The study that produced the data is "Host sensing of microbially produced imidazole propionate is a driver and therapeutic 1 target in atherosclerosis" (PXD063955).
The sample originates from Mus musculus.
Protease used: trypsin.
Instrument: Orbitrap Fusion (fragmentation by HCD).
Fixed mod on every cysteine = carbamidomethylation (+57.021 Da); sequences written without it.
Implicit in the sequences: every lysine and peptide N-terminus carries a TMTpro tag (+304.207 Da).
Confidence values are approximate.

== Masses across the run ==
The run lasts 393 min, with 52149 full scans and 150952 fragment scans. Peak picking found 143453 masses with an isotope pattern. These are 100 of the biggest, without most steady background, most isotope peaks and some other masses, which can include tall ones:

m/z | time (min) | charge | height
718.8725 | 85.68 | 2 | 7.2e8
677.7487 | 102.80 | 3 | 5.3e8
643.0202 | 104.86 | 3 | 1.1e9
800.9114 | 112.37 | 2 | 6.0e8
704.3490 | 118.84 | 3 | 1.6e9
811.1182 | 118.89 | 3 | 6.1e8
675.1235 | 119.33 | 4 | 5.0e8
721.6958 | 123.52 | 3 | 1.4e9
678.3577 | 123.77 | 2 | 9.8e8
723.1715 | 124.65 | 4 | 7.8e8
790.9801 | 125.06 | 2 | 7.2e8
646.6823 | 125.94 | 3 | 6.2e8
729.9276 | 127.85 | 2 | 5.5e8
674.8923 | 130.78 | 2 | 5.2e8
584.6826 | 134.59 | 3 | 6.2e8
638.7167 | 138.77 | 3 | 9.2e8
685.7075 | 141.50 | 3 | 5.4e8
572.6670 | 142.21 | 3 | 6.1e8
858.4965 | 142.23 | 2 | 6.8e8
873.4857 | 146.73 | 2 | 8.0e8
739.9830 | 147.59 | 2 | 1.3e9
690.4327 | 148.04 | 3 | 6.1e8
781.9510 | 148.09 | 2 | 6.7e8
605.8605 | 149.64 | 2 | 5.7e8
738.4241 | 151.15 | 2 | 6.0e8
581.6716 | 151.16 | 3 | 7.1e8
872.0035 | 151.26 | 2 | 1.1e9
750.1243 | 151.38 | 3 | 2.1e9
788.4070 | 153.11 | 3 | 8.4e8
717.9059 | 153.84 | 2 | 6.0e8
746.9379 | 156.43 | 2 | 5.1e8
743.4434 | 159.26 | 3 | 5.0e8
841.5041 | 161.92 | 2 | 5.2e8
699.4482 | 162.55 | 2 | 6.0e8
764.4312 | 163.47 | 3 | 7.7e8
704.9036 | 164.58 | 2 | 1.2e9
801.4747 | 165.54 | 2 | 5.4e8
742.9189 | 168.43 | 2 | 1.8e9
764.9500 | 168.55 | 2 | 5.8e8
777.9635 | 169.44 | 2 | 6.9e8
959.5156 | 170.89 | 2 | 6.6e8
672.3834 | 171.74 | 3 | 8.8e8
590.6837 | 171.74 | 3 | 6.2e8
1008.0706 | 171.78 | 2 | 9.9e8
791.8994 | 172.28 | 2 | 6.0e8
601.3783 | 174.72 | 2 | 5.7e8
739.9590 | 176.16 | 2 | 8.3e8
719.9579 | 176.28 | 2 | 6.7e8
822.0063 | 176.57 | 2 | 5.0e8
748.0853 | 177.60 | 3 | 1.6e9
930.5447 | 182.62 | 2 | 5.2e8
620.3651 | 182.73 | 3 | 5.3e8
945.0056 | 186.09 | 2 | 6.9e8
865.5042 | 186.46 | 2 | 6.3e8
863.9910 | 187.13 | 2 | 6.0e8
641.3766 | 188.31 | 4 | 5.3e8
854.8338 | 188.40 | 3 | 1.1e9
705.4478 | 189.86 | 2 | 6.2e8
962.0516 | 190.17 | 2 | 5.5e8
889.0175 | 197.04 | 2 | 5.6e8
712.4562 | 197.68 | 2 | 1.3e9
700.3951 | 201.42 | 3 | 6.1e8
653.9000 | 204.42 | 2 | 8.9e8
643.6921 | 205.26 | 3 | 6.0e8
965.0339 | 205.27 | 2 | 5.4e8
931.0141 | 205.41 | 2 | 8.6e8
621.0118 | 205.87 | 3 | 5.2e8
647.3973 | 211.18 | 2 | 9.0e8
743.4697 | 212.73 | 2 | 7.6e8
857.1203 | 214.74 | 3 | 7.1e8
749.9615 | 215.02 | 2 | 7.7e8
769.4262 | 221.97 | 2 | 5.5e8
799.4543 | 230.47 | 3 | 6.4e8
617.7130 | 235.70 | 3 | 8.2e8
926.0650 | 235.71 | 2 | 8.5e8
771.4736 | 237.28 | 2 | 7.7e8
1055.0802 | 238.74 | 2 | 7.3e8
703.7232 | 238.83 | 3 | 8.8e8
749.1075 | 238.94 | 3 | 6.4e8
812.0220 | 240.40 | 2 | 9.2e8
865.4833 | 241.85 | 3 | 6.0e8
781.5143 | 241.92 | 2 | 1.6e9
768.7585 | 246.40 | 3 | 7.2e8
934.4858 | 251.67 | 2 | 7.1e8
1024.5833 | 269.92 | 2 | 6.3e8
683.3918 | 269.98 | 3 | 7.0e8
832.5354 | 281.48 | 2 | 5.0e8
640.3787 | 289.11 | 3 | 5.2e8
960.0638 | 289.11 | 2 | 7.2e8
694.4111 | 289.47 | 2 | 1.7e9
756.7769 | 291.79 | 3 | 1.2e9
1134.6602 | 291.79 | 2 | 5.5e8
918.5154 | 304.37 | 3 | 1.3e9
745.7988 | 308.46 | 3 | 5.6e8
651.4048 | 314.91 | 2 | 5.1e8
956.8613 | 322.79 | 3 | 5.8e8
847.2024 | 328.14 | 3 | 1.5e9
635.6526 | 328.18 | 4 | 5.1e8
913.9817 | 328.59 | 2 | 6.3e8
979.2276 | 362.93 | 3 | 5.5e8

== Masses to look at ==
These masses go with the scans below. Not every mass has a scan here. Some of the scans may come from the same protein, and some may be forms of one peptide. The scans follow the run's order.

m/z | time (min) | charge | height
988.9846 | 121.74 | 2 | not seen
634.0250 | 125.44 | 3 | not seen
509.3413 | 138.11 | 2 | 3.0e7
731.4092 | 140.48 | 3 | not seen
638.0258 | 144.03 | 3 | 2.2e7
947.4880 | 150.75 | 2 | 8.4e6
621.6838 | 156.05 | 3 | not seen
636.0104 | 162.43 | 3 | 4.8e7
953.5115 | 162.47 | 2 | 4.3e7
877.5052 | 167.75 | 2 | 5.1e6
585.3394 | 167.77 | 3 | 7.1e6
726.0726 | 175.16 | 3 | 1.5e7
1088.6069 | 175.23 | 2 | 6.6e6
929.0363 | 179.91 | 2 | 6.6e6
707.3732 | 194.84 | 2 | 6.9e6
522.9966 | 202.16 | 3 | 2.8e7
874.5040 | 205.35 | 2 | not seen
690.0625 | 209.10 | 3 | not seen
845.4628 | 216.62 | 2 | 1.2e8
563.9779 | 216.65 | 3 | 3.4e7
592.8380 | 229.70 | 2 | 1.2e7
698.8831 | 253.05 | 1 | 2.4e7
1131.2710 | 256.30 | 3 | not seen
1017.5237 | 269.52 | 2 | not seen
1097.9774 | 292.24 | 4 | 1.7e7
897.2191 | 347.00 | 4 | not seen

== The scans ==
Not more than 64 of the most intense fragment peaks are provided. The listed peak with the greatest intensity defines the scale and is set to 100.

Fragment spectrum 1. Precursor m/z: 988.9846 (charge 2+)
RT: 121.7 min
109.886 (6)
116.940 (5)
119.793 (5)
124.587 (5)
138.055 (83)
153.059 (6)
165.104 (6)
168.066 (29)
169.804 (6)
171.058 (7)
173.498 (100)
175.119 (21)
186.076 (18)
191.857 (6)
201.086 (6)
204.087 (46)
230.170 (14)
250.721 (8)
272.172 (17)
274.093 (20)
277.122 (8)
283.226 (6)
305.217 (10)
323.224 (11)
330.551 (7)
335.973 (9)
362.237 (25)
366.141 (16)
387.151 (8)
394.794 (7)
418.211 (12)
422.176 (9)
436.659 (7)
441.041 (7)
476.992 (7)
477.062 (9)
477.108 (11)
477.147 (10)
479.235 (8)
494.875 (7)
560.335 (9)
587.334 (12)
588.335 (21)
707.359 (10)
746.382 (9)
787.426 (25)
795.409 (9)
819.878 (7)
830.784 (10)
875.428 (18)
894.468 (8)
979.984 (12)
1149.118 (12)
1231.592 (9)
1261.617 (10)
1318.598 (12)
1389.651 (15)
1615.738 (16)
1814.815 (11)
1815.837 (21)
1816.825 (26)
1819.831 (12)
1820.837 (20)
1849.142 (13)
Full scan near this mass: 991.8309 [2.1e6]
Top candidate: GPEAGAWEEETGGLNR
Est. probability: 90%
Alternative assignments: n/a
Explained peaks: 175.119: y1, 746.382: y7, 875.428: y8, 1318.598: y12, 1389.651: y13, 1615.738: y15, 362.237: b1, 588.335: b3, 787.426: b6, 1231.592: b9, 560.335: a3, 979.984: parent-H2O++, 305.217: cleaved tag

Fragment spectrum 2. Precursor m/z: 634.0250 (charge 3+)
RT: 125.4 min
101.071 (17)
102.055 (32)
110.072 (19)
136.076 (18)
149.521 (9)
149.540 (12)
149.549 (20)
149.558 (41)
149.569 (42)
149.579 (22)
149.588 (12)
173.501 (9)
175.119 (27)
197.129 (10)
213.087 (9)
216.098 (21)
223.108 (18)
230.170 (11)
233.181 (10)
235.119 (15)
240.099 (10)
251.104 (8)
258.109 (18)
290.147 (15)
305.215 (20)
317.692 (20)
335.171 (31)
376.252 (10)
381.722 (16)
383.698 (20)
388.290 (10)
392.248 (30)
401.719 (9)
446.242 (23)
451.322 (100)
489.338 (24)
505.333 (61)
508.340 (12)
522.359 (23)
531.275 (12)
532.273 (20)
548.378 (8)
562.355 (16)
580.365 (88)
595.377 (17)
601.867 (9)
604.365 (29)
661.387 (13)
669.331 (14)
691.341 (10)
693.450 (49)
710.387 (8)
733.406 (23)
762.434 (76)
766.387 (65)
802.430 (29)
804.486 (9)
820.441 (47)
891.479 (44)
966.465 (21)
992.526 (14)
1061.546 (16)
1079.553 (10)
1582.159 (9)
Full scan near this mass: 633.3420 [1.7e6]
Top candidate: SLEQETSQLEK
Est. probability: 99%
Alternative assignments: n/a
Explained peaks: 451.322: y1, 580.365: y2, 693.450: y3, 392.248: b1, 505.333: b2, 762.434: b4, 891.479: b5, 992.526: b6, 1079.553: b7, 562.355: y2-H2O, 804.486: y4-NH3, 1061.546: b7-H2O, 101.071: immonium Q, 102.055: immonium E, 305.215: cleaved tag
Further peaks fit a co-eluting peptide: ALDESLAEPHLEDR, 3+, precursor 633.67. Ions: 175.119: y1, 290.147: y2, 489.338: b2, 532.273: y4, 604.365: b3, 669.331: y5, 733.406: b4, 766.387: y6, 820.441: b5, 966.465: y8

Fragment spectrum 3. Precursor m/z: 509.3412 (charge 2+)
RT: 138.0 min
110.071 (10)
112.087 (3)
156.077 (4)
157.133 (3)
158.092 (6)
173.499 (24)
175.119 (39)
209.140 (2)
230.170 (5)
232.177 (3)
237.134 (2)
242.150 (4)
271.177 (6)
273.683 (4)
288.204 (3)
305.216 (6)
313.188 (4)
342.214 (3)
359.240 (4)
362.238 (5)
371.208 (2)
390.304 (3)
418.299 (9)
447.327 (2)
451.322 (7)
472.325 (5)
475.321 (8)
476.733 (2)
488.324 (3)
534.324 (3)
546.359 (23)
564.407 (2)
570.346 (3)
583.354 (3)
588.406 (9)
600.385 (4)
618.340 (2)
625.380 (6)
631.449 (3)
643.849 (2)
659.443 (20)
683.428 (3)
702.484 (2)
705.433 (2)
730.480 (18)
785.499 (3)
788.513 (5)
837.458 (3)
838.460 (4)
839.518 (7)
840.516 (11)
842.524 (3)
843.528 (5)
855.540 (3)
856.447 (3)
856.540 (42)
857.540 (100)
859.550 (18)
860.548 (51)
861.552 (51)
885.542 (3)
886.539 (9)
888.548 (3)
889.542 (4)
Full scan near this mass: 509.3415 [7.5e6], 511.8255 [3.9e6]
Top candidate: LGALAIR
Est. probability: 95%
Alternative assignments: n/a
Explained peaks: 175.119: y1, 288.204: y2, 359.240: y3, 472.325: y4, 600.385: y6, 418.299: b1, 475.321: b2, 546.359: b3, 659.443: b4, 730.480: b5, 158.092: y1-NH3, 271.177: y2-NH3, 342.214: y3-NH3, 583.354: y6-NH3, 390.304: a1, 447.327: a2, 631.449: a4, 702.484: a5, 242.150: internal GAL, 313.188: internal GALA, 112.087: immonium R-NH3, 305.216: cleaved tag

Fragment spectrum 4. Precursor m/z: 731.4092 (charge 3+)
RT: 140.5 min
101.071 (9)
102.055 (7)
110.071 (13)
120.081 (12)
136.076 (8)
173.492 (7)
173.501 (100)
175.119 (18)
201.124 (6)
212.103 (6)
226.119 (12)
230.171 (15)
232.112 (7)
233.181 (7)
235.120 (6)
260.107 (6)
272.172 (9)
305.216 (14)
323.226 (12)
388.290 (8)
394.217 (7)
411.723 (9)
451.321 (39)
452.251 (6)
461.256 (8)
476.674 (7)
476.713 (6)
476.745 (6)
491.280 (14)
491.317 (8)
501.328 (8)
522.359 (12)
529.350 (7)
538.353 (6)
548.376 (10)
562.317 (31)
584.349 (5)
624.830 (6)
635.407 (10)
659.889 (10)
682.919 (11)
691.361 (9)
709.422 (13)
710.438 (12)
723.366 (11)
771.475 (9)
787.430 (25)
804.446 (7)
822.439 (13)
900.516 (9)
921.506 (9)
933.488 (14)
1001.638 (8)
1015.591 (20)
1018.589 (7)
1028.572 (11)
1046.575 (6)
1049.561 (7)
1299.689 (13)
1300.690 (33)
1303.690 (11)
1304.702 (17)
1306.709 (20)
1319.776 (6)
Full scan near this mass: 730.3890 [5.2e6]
Top candidate: M(+15.99)VGDVVGAQAYASTAK
Est. probability: 90%
Alternative assignments: n/a
Explained peaks: 451.321: y1, 522.359: y2, 710.438: y4, 1015.591: y7, 452.251: b1, 723.366: b4, 822.439: b5, 921.506: b6, 1049.561: b8, 101.071: immonium Q, 136.076: immonium Y, 305.216: cleaved tag

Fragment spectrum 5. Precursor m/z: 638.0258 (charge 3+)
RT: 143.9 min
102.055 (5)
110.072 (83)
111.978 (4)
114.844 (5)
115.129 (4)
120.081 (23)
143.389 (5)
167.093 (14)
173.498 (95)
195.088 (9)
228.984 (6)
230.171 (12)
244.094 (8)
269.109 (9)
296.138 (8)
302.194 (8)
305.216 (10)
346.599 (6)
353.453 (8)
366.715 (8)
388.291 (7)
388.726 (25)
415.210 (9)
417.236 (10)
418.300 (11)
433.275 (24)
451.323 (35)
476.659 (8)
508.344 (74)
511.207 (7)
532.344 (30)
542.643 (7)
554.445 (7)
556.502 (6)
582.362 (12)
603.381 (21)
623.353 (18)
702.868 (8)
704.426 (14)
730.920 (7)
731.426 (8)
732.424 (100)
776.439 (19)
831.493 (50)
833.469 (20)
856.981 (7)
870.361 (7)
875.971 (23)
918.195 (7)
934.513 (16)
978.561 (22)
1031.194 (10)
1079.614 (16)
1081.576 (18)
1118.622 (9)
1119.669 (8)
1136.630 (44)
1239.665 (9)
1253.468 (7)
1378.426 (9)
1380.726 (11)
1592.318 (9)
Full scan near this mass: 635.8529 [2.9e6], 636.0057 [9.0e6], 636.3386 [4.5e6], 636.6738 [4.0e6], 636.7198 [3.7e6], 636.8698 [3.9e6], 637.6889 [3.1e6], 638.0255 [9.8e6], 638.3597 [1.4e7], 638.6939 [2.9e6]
Top candidate: QVAEVFTGHMGK
Est. probability: 99%
Alternative assignments: n/a
Explained peaks: 451.323: y1, 508.344: y2, 776.439: y4, 388.726: y4++, 833.469: y5, 417.236: y5++, 934.513: y6, 1081.576: y7, 1380.726: y10, 433.275: b1, 532.344: b2, 603.381: b3, 732.424: b4, 831.493: b5, 978.561: b6, 1079.614: b7, 1136.630: b8, 702.868: b10++, 1118.622: b8-H2O, 704.426: a4, 167.093: internal GH-CO, 195.088: internal GH, 269.109: internal HM, 296.138: internal TGH, 102.055: immonium E, 110.072: immonium H, 120.081: immonium F, 305.216: cleaved tag

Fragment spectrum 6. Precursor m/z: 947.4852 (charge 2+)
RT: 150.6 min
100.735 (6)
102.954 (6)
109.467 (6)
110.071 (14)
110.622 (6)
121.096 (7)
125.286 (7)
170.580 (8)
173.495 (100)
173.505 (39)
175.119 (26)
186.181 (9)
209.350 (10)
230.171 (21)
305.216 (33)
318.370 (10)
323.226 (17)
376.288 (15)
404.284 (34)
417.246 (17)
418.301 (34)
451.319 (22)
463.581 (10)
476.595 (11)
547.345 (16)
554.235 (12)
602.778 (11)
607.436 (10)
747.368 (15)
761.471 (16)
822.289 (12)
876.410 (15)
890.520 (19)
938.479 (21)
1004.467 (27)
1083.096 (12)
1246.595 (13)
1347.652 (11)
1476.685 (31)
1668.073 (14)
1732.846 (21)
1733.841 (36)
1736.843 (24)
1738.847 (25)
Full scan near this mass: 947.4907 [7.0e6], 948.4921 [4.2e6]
Top candidate: LETLEQENSELER
Est. probability: 90%
Alternative assignments: n/a
Explained peaks: 175.119: y1, 417.246: y3, 747.368: y6, 876.410: y7, 1004.467: y8, 1246.595: y10, 1347.652: y11, 1476.685: y12, 418.301: b1, 547.345: b2, 761.471: b4, 890.520: b5, 938.479: parent-H2O++, 305.216: cleaved tag

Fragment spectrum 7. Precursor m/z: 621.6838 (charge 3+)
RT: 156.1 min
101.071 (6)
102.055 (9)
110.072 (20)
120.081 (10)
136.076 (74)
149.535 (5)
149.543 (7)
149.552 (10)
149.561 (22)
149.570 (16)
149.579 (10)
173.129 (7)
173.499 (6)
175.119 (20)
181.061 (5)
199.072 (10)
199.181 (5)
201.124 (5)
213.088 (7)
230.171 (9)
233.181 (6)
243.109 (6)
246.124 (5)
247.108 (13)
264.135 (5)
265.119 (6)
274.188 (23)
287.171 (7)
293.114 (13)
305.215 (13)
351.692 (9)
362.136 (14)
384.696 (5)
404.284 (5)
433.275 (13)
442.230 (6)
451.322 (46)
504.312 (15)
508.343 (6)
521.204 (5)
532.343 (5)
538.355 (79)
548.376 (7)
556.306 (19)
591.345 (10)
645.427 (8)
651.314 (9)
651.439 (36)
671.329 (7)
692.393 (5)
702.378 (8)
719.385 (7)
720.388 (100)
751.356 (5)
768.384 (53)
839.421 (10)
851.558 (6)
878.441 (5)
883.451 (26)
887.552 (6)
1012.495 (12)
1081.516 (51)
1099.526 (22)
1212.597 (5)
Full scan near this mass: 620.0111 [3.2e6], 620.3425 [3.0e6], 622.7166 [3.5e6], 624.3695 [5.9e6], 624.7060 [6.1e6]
Top candidate: QASEYESLISK
Est. probability: 99%
Alternative assignments: n/a
Explained peaks: 451.322: y1, 538.355: y2, 651.439: y3, 851.558: y5, 433.275: b1, 504.312: b2, 591.345: b3, 720.388: b4, 883.451: b5, 1012.495: b6, 1099.526: b7, 702.378: b4-H2O, 1081.516: b7-H2O, 692.393: a4, 173.129: internal SL-CO, 201.124: internal SL, 265.119: internal EY-CO, 293.114: internal EY, 101.071: immonium Q, 102.055: immonium E, 136.076: immonium Y, 305.215: cleaved tag

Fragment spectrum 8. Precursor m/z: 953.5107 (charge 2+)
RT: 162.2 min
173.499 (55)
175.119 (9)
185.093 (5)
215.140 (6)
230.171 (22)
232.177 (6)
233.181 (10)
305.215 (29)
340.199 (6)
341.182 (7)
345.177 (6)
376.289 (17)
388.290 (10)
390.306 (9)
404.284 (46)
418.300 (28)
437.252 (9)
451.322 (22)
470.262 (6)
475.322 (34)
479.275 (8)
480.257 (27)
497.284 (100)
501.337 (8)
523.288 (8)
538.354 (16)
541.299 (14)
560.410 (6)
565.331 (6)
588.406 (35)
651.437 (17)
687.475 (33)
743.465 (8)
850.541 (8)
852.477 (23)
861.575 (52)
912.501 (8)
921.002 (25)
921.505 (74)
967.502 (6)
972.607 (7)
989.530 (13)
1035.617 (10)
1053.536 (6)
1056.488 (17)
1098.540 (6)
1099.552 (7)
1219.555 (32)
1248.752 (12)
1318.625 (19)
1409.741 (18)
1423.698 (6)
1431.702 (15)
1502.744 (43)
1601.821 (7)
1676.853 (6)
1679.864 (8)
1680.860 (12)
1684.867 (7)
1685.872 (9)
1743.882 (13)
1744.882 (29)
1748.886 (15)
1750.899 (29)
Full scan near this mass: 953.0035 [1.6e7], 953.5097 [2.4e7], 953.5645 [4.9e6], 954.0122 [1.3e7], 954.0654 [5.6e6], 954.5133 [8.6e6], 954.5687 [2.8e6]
Top candidate: VALVYGQMNEPPGAR
Est. probability: 99%
Alternative assignments: n/a
Explained peaks: 175.119: y1, 497.284: y5, 1056.488: y10, 1219.555: y11, 1318.625: y12, 1431.702: y13, 1502.744: y14, 404.284: b1, 475.322: b2, 588.406: b3, 687.475: b4, 850.541: b5, 1035.617: b7, 1409.741: b10, 480.257: y5-NH3, 376.289: a1, 560.410: a3, 305.215: cleaved tag

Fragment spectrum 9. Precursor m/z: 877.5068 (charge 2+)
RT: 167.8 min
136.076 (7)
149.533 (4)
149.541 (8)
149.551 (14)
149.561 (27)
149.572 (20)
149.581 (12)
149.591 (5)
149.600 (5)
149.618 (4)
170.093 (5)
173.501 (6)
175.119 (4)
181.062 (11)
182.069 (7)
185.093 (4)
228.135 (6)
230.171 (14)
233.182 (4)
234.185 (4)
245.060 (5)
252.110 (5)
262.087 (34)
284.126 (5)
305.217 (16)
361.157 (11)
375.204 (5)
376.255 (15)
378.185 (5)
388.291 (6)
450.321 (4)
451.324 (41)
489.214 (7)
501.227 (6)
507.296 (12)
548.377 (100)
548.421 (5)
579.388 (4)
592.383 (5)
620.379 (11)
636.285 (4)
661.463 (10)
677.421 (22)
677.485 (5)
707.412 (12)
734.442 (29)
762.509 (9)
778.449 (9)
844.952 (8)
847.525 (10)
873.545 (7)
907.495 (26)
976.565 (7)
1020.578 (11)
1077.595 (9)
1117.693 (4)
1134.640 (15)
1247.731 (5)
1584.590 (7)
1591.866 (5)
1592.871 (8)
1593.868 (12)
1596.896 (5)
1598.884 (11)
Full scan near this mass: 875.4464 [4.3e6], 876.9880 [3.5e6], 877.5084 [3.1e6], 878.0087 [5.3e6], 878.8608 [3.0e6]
Top candidate: AMLSAELGPEK
Est. probability: 99%
Alternative assignments: n/a
Explained peaks: 451.324: y1, 677.421: y3, 734.442: y4, 847.525: y5, 976.565: y6, 1134.640: y8, 1247.731: y9, 376.255: b1, 507.296: b2, 620.379: b3, 707.412: b4, 778.449: b5, 907.495: b6, 1020.578: b7, 1077.595: b8, 592.383: a3, 284.126: internal GPE, 305.217: cleaved tag

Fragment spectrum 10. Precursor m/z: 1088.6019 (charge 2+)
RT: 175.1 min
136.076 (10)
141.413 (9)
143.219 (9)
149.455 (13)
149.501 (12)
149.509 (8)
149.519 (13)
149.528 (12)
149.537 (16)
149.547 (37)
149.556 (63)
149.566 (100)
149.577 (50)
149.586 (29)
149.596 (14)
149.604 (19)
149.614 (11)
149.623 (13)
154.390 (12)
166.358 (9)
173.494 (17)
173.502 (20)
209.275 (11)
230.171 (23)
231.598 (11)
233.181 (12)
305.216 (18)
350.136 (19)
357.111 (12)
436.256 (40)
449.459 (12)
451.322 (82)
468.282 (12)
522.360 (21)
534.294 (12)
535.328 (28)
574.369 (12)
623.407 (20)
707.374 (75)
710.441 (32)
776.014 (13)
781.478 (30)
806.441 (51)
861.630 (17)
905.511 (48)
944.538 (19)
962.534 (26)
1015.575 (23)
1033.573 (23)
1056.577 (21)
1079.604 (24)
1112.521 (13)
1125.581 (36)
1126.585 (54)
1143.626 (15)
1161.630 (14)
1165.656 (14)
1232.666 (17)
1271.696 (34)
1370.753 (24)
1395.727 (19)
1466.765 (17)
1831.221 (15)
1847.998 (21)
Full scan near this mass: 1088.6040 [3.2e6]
Compared with scan 4, this peptide measures about 16.02 Da lighter. Recurring here: that scan's y1, y2, y4 and y7. Moved by the same mass: scan 4's b5 to 806.441, b6 to 905.511.
Top candidate: MVGDVVGAQAYASTAK
Est. probability: 99%
Alternative assignments: n/a
Explained peaks: 451.322: y1, 522.360: y2, 623.407: y3, 710.441: y4, 781.478: y5, 944.538: y6, 1015.575: y7, 1143.626: y8, 1271.696: y10, 1370.753: y11, 436.256: b1, 535.328: b2, 707.374: b4, 806.441: b5, 905.511: b6, 962.534: b7, 1033.573: b8, 1161.630: b9, 1232.666: b10, 1395.727: b11, 1466.765: b12, 1079.604: parent-H2O++, 136.076: immonium Y, 305.216: cleaved tag

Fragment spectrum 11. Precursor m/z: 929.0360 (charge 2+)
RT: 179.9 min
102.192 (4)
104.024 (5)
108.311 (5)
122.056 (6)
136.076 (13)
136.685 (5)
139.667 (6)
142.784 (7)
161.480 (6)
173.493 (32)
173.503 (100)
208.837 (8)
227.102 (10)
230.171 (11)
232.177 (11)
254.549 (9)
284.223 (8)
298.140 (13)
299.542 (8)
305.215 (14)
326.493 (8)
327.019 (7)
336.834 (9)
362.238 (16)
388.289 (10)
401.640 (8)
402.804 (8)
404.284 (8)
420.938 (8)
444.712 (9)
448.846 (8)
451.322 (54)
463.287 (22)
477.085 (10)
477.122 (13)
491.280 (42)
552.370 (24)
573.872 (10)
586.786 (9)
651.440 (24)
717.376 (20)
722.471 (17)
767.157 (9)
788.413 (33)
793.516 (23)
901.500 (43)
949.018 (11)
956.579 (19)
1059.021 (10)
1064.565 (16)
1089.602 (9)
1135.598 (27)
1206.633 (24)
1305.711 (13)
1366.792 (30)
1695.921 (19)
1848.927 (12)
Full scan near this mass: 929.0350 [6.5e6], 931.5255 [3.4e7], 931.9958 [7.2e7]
Top candidate: GEPEALYAAVTK
Est. probability: 99%
Alternative assignments: n/a
Explained peaks: 451.322: y1, 552.370: y2, 651.440: y3, 722.471: y4, 793.516: y5, 956.579: y6, 1366.792: y10, 362.238: b1, 491.280: b2, 717.376: b4, 788.413: b5, 901.500: b6, 1064.565: b7, 1135.598: b8, 1206.633: b9, 1305.711: b10, 463.287: a2, 227.102: internal EP, 298.140: internal PEA, 136.076: immonium Y, 305.215: cleaved tag

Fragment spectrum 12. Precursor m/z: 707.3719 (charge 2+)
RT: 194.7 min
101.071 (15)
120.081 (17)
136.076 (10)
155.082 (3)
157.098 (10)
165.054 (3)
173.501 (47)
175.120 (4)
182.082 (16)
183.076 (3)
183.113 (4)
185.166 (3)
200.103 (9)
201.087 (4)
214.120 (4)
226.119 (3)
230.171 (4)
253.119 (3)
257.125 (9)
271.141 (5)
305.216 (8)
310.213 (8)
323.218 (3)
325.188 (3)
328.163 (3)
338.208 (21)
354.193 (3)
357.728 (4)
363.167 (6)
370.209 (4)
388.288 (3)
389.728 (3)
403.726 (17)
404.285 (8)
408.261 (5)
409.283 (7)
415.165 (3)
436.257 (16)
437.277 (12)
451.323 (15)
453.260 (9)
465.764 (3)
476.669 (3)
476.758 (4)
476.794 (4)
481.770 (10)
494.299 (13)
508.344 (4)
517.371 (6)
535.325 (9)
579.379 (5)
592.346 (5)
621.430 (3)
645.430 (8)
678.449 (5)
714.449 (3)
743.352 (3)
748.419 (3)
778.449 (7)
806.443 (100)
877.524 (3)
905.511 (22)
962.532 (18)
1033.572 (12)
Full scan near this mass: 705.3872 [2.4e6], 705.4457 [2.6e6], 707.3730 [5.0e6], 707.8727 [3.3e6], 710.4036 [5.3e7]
Compared with scan 10, the neutral mass is about 762.46 Da lighter. The peaks in common include scan 10's b1, b2, b5, b6, b7 and b8. Moved by the same mass: scan 10's y6 to 182.082 (y1 here), y7 to 253.119 (y2 here).
Top candidate: MVGDVVGAQAY
Est. probability: 99%
Alternative assignments: n/a
Explained peaks: 182.082: y1, 253.119: y2, 436.257: b1, 535.325: b2, 592.346: b3, 806.443: b5, 905.511: b6, 962.532: b7, 1033.572: b8, 363.167: y3-H2O, 408.261: a1, 778.449: a5, 257.125: internal GAQ, 271.141: internal AQA, 328.163: internal GAQA, 101.071: immonium Q, 136.076: immonium Y, 305.216: cleaved tag

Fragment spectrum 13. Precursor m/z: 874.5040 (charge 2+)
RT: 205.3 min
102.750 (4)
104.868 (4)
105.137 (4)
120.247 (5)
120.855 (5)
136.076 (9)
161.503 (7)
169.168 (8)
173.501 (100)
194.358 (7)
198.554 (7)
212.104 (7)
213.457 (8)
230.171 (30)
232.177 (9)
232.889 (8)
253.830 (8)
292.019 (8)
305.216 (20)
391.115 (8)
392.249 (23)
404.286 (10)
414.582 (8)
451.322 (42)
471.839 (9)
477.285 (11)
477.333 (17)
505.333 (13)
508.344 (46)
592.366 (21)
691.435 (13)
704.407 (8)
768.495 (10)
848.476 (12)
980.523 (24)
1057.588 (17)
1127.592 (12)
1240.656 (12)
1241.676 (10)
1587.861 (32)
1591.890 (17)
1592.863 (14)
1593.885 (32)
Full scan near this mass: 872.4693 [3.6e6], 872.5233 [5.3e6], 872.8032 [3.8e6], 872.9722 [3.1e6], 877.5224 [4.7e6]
Top candidate: SLSVSSDFLGK
Est. probability: 90%
Alternative assignments: n/a
Explained peaks: 451.322: y1, 508.344: y2, 768.495: y4, 1057.588: y7, 392.249: b1, 505.333: b2, 592.366: b3, 691.435: b4, 980.523: b7, 1127.592: b8, 477.333: a2, 305.216: cleaved tag

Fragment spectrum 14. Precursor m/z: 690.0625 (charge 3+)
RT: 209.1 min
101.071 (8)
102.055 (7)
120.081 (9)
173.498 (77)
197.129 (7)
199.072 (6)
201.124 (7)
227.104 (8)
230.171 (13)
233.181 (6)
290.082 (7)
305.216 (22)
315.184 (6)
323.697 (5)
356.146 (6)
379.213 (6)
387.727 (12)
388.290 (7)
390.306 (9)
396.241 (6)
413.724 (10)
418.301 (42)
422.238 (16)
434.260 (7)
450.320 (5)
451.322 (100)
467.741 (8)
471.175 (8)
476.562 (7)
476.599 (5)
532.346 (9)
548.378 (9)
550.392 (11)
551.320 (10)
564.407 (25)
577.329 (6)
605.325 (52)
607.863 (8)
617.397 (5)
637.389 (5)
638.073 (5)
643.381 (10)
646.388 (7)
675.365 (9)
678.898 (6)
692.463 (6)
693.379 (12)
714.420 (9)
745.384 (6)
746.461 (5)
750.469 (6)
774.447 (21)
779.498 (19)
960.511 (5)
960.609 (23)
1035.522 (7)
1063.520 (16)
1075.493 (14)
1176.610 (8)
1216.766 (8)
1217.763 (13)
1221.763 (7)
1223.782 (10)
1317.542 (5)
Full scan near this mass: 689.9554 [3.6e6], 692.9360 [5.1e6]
Top candidate: LNNQCELLSQLK
Est. probability: 99%
Alternative assignments: n/a
Explained peaks: 451.322: y1, 564.407: y2, 692.463: y3, 779.498: y4, 418.301: b1, 532.346: b2, 646.388: b3, 774.447: b4, 1063.520: b6, 1176.610: b7, 390.306: a1, 1035.522: a6, 101.071: immonium Q, 102.055: immonium E, 305.216: cleaved tag

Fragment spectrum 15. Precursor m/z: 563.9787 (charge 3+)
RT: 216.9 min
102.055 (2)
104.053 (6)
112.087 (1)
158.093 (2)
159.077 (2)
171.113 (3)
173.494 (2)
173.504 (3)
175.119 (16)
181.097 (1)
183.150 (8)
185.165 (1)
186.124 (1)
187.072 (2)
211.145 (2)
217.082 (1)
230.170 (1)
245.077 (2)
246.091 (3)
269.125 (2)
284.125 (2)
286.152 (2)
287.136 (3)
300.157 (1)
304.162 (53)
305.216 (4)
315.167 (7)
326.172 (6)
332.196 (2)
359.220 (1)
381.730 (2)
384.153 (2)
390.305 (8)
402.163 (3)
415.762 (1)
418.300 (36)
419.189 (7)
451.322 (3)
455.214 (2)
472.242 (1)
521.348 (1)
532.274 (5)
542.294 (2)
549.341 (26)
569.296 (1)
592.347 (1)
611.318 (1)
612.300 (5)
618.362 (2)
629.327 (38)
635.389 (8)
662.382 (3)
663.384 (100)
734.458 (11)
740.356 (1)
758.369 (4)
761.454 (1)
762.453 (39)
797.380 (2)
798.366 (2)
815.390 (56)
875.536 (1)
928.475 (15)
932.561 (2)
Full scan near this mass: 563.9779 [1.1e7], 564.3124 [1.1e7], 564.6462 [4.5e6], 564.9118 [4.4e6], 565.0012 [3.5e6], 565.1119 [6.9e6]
Top candidate: IMNVIGEPIDER
Est. probability: 99%
Alternative assignments: n/a
Explained peaks: 175.119: y1, 304.162: y2, 419.189: y3, 532.274: y4, 629.327: y5, 315.167: y5++, 758.369: y6, 815.390: y7, 928.475: y8, 418.300: b1, 549.341: b2, 663.384: b3, 762.453: b4, 875.536: b5, 932.561: b6, 158.093: y1-NH3, 286.152: y2-H2O, 287.136: y2-NH3, 402.163: y3-NH3, 611.318: y5-H2O, 612.300: y5-NH3, 740.356: y6-H2O, 797.380: y7-H2O, 798.366: y7-NH3, 390.305: a1, 521.348: a2, 635.389: a3, 734.458: a4, 159.077: internal GE-CO, 171.113: internal IG, 183.150: internal PI-CO, 187.072: internal GE, 211.145: internal PI, 217.082: internal DE-CO, 245.077: internal DE, 246.091: internal MN, 284.125: internal GEP, 300.157: internal IGE, 326.172: internal PID, 455.214: internal EPID, 102.055: immonium E, 104.053: immonium M, 112.087: immonium R-NH3, 305.216: cleaved tag

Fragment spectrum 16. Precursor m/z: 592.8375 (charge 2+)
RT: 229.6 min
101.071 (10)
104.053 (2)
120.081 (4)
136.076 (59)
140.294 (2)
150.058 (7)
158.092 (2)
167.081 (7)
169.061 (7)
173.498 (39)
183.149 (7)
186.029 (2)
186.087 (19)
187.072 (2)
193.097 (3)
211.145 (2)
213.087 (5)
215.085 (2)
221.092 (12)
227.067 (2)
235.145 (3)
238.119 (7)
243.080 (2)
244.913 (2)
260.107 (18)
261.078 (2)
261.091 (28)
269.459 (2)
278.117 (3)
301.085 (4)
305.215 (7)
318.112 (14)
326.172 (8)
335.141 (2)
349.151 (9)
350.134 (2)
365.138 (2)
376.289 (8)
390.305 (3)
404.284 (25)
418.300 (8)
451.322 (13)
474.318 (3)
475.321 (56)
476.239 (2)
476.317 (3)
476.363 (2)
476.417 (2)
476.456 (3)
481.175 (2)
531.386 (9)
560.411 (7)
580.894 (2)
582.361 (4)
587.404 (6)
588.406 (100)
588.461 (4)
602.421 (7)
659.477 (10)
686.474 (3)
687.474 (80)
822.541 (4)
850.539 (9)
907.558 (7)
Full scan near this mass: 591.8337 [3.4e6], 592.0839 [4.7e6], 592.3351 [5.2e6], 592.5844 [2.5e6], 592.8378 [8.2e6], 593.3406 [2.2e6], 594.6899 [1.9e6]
Relative to scan 8, this peptide measures about 721.35 Da lighter. Recurring here: that scan's b1, b2, b3, b4 and b5. Shifted by that mass: scan 8's y10 to 335.141 (y3 here).
Top candidate: VALVYGQM
Est. probability: 99%
Alternative assignments: n/a
Explained peaks: 150.058: y1, 278.117: y2, 335.141: y3, 404.284: b1, 475.321: b2, 588.406: b3, 687.474: b4, 850.539: b5, 907.558: b6, 260.107: y2-H2O, 261.091: y2-NH3, 318.112: y3-NH3, 481.175: y4-NH3, 376.289: a1, 560.411: a3, 659.477: a4, 822.541: a5, 158.092: internal GQ-CO, 186.087: internal GQ, 193.097: internal YG-CO, 221.092: internal YG, 349.151: internal YGQ, 101.071: immonium Q, 104.053: immonium M, 136.076: immonium Y, 305.215: cleaved tag

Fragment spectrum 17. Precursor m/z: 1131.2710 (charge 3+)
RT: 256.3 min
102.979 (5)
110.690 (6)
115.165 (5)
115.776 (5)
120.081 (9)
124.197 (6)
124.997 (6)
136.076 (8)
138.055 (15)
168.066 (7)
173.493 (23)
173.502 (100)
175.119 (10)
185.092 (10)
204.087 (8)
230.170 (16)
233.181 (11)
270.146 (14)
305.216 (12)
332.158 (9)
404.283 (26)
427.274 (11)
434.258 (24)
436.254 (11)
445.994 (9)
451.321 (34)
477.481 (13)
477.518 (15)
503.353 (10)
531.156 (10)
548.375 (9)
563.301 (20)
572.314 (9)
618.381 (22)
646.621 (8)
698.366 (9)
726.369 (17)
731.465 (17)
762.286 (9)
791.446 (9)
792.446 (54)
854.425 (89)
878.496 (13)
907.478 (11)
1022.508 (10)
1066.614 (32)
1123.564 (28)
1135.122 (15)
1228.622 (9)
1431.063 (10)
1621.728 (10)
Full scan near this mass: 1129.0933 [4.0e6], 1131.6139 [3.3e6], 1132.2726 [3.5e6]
Top candidate: EEYQPATPGLGMFVEVKDPEDK
Est. probability: 90%
Alternative assignments: n/a
Explained peaks: 451.321: y1, 792.446: y4, 907.478: y5, 1135.122: y15++, 434.258: b1, 563.301: b2, 726.369: b3, 854.425: b4, 1022.508: b6, 1123.564: b7, 698.366: a3, 270.146: internal PAT, 120.081: immonium F, 136.076: immonium Y, 305.216: cleaved tag

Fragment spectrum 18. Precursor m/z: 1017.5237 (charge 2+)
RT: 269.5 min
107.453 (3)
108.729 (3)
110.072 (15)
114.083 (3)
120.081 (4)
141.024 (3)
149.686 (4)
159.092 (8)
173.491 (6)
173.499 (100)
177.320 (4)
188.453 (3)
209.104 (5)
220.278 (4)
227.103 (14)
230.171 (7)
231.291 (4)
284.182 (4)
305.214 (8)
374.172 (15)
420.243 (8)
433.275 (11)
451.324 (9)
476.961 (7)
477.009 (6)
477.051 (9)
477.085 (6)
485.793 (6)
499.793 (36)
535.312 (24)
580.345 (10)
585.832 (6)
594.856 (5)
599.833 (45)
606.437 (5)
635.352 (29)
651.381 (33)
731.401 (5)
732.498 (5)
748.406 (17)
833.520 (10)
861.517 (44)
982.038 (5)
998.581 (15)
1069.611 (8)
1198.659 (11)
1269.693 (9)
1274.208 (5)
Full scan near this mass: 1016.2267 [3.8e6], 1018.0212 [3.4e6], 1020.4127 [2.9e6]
Top candidate: QFAPIHAEAPEFIEM
Est. probability: 99%
Alternative assignments: n/a
Explained peaks: 433.275: b1, 580.345: b2, 651.381: b3, 861.517: b5, 998.581: b6, 1069.611: b7, 535.312: b7++, 1198.659: b8, 599.833: b8++, 1269.693: b9, 635.352: b9++, 748.406: b11++, 374.172: y3-H2O, 731.401: b4-NH3, 833.520: a5, 209.104: internal HA, 227.103: internal PE, 110.072: immonium H, 120.081: immonium F, 305.214: cleaved tag

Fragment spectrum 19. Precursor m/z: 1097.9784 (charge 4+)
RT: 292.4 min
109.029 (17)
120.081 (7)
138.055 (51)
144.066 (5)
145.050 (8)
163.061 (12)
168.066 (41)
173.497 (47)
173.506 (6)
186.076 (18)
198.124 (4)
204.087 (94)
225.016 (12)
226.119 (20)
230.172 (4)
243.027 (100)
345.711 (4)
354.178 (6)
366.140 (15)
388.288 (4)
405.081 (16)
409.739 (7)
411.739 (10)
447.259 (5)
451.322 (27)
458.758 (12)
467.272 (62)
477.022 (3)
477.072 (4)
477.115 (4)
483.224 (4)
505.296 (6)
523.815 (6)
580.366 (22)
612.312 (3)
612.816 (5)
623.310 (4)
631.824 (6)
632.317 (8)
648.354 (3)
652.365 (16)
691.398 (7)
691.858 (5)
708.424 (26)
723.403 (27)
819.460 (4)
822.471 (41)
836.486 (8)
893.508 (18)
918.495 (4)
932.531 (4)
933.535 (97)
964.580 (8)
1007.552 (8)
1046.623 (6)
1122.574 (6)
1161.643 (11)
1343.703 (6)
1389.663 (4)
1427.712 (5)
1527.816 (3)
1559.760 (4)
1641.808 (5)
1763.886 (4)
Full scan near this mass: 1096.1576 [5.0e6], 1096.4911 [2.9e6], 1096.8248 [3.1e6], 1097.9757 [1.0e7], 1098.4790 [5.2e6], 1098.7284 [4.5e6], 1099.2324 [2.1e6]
Top candidate: no reliable match

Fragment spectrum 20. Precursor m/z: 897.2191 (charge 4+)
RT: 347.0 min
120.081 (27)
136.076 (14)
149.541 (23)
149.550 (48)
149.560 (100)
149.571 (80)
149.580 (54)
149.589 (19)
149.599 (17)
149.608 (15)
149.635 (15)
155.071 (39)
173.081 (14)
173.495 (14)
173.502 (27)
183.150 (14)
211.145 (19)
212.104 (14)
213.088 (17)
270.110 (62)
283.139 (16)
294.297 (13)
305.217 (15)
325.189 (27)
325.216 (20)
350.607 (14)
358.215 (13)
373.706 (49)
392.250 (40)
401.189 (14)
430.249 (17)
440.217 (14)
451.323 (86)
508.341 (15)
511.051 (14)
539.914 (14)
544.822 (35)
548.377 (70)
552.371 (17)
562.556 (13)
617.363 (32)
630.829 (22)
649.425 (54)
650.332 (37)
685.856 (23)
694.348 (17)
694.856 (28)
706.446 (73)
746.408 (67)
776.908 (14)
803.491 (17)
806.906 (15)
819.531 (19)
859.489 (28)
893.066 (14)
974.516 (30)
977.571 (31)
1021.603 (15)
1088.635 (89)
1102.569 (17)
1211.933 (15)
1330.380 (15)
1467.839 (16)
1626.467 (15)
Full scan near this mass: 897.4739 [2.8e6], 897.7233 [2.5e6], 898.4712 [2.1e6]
Top candidate: SPQELDQGTGAALCFFNPLFPGDLGPTK
Est. probability: 90%
Alternative assignments: n/a
Explained peaks: 451.323: y1, 552.371: y2, 649.425: y3, 325.216: y3++, 706.446: y4, 819.531: y5, 1088.635: y8, 544.822: y8++, 392.250: b1, 617.363: b3, 746.408: b4, 859.489: b5, 974.516: b6, 1102.569: b7, 270.110: internal PGD, 325.189: internal NPL, 358.215: internal PLF, 440.217: internal PGDLG, 120.081: immonium F, 305.217: cleaved tag

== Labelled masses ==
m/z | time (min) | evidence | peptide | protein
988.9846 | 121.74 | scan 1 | GPEAGAWEEETGGLNR | Rin1
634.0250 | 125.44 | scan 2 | SLEQETSQLEK | Ccdc88a
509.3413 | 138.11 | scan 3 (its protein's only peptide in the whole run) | LGALAIR | Prorsd1 (rests on one peptide)
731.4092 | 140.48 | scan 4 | M(+15.99)VGDVVGAQAYASTAK | Ifitm2
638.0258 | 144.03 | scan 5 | QVAEVFTGHMGK | Atp5f1b
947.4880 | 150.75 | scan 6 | LETLEQENSELER | Ccdc88a
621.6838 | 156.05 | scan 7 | QASEYESLISK | Ccdc88a
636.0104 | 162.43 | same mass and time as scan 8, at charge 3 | VALVYGQMNEPPGAR | Atp5f1b
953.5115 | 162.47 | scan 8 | VALVYGQMNEPPGAR | Atp5f1b
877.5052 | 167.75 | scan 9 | AMLSAELGPEK | Rin1
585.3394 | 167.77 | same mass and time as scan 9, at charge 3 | AMLSAELGPEK | Rin1
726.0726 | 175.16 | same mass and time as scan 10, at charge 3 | MVGDVVGAQAYASTAK | Ifitm2
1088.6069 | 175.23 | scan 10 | MVGDVVGAQAYASTAK | Ifitm2
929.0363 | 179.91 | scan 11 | GEPEALYAAVTK | Itsn2
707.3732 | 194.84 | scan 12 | MVGDVVGAQAY | Ifitm2
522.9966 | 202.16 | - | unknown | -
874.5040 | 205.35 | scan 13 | SLSVSSDFLGK | Ccdc88a
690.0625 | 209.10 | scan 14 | LNNQCELLSQLK | Ccdc88a
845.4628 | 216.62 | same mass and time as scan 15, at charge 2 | IMNVIGEPIDER | Atp5f1b
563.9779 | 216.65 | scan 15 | IMNVIGEPIDER | Atp5f1b
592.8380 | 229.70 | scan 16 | VALVYGQM | Atp5f1b
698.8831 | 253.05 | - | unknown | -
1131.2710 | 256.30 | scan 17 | EEYQPATPGLGMFVEVKDPEDK | Tmed9
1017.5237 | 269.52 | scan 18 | QFAPIHAEAPEFIEM | Atp5f1b
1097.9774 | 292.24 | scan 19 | unknown | -
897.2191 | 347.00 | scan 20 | SPQELDQGTGAALCFFNPLFPGDLGPTK | Rin1

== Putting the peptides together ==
- Scans 1, 9 and 20: 3 peptides of Ras and Rab interactor 1 (Rin1, Q921Q7). These scans cover residues 198-225, 400-410 and 712-727 of its 763 residues.
- Scans 2, 6, 7, 13 and 14: 5 peptides of Girdin (Ccdc88a, Q5SNZ0). These scans cover residues 658-670, 819-829, 1170-1180, 1306-1317 and 1715-1725 of its 1873 residues.
- Scans 4, 10 and 12: 2 peptides of Interferon-induced transmembrane protein 2 (Ifitm2, Q99J93). These scans cover residues 88-103 of its 144 residues.
- Scans 5, 8, 15, 16 and 18: 5 peptides of ATP synthase F(1) complex catalytic subunit beta, mitochondrial (Atp5f1b, P56480). These scans cover residues 144-155, 162-176, 265-279 and 469-480 of its 529 residues.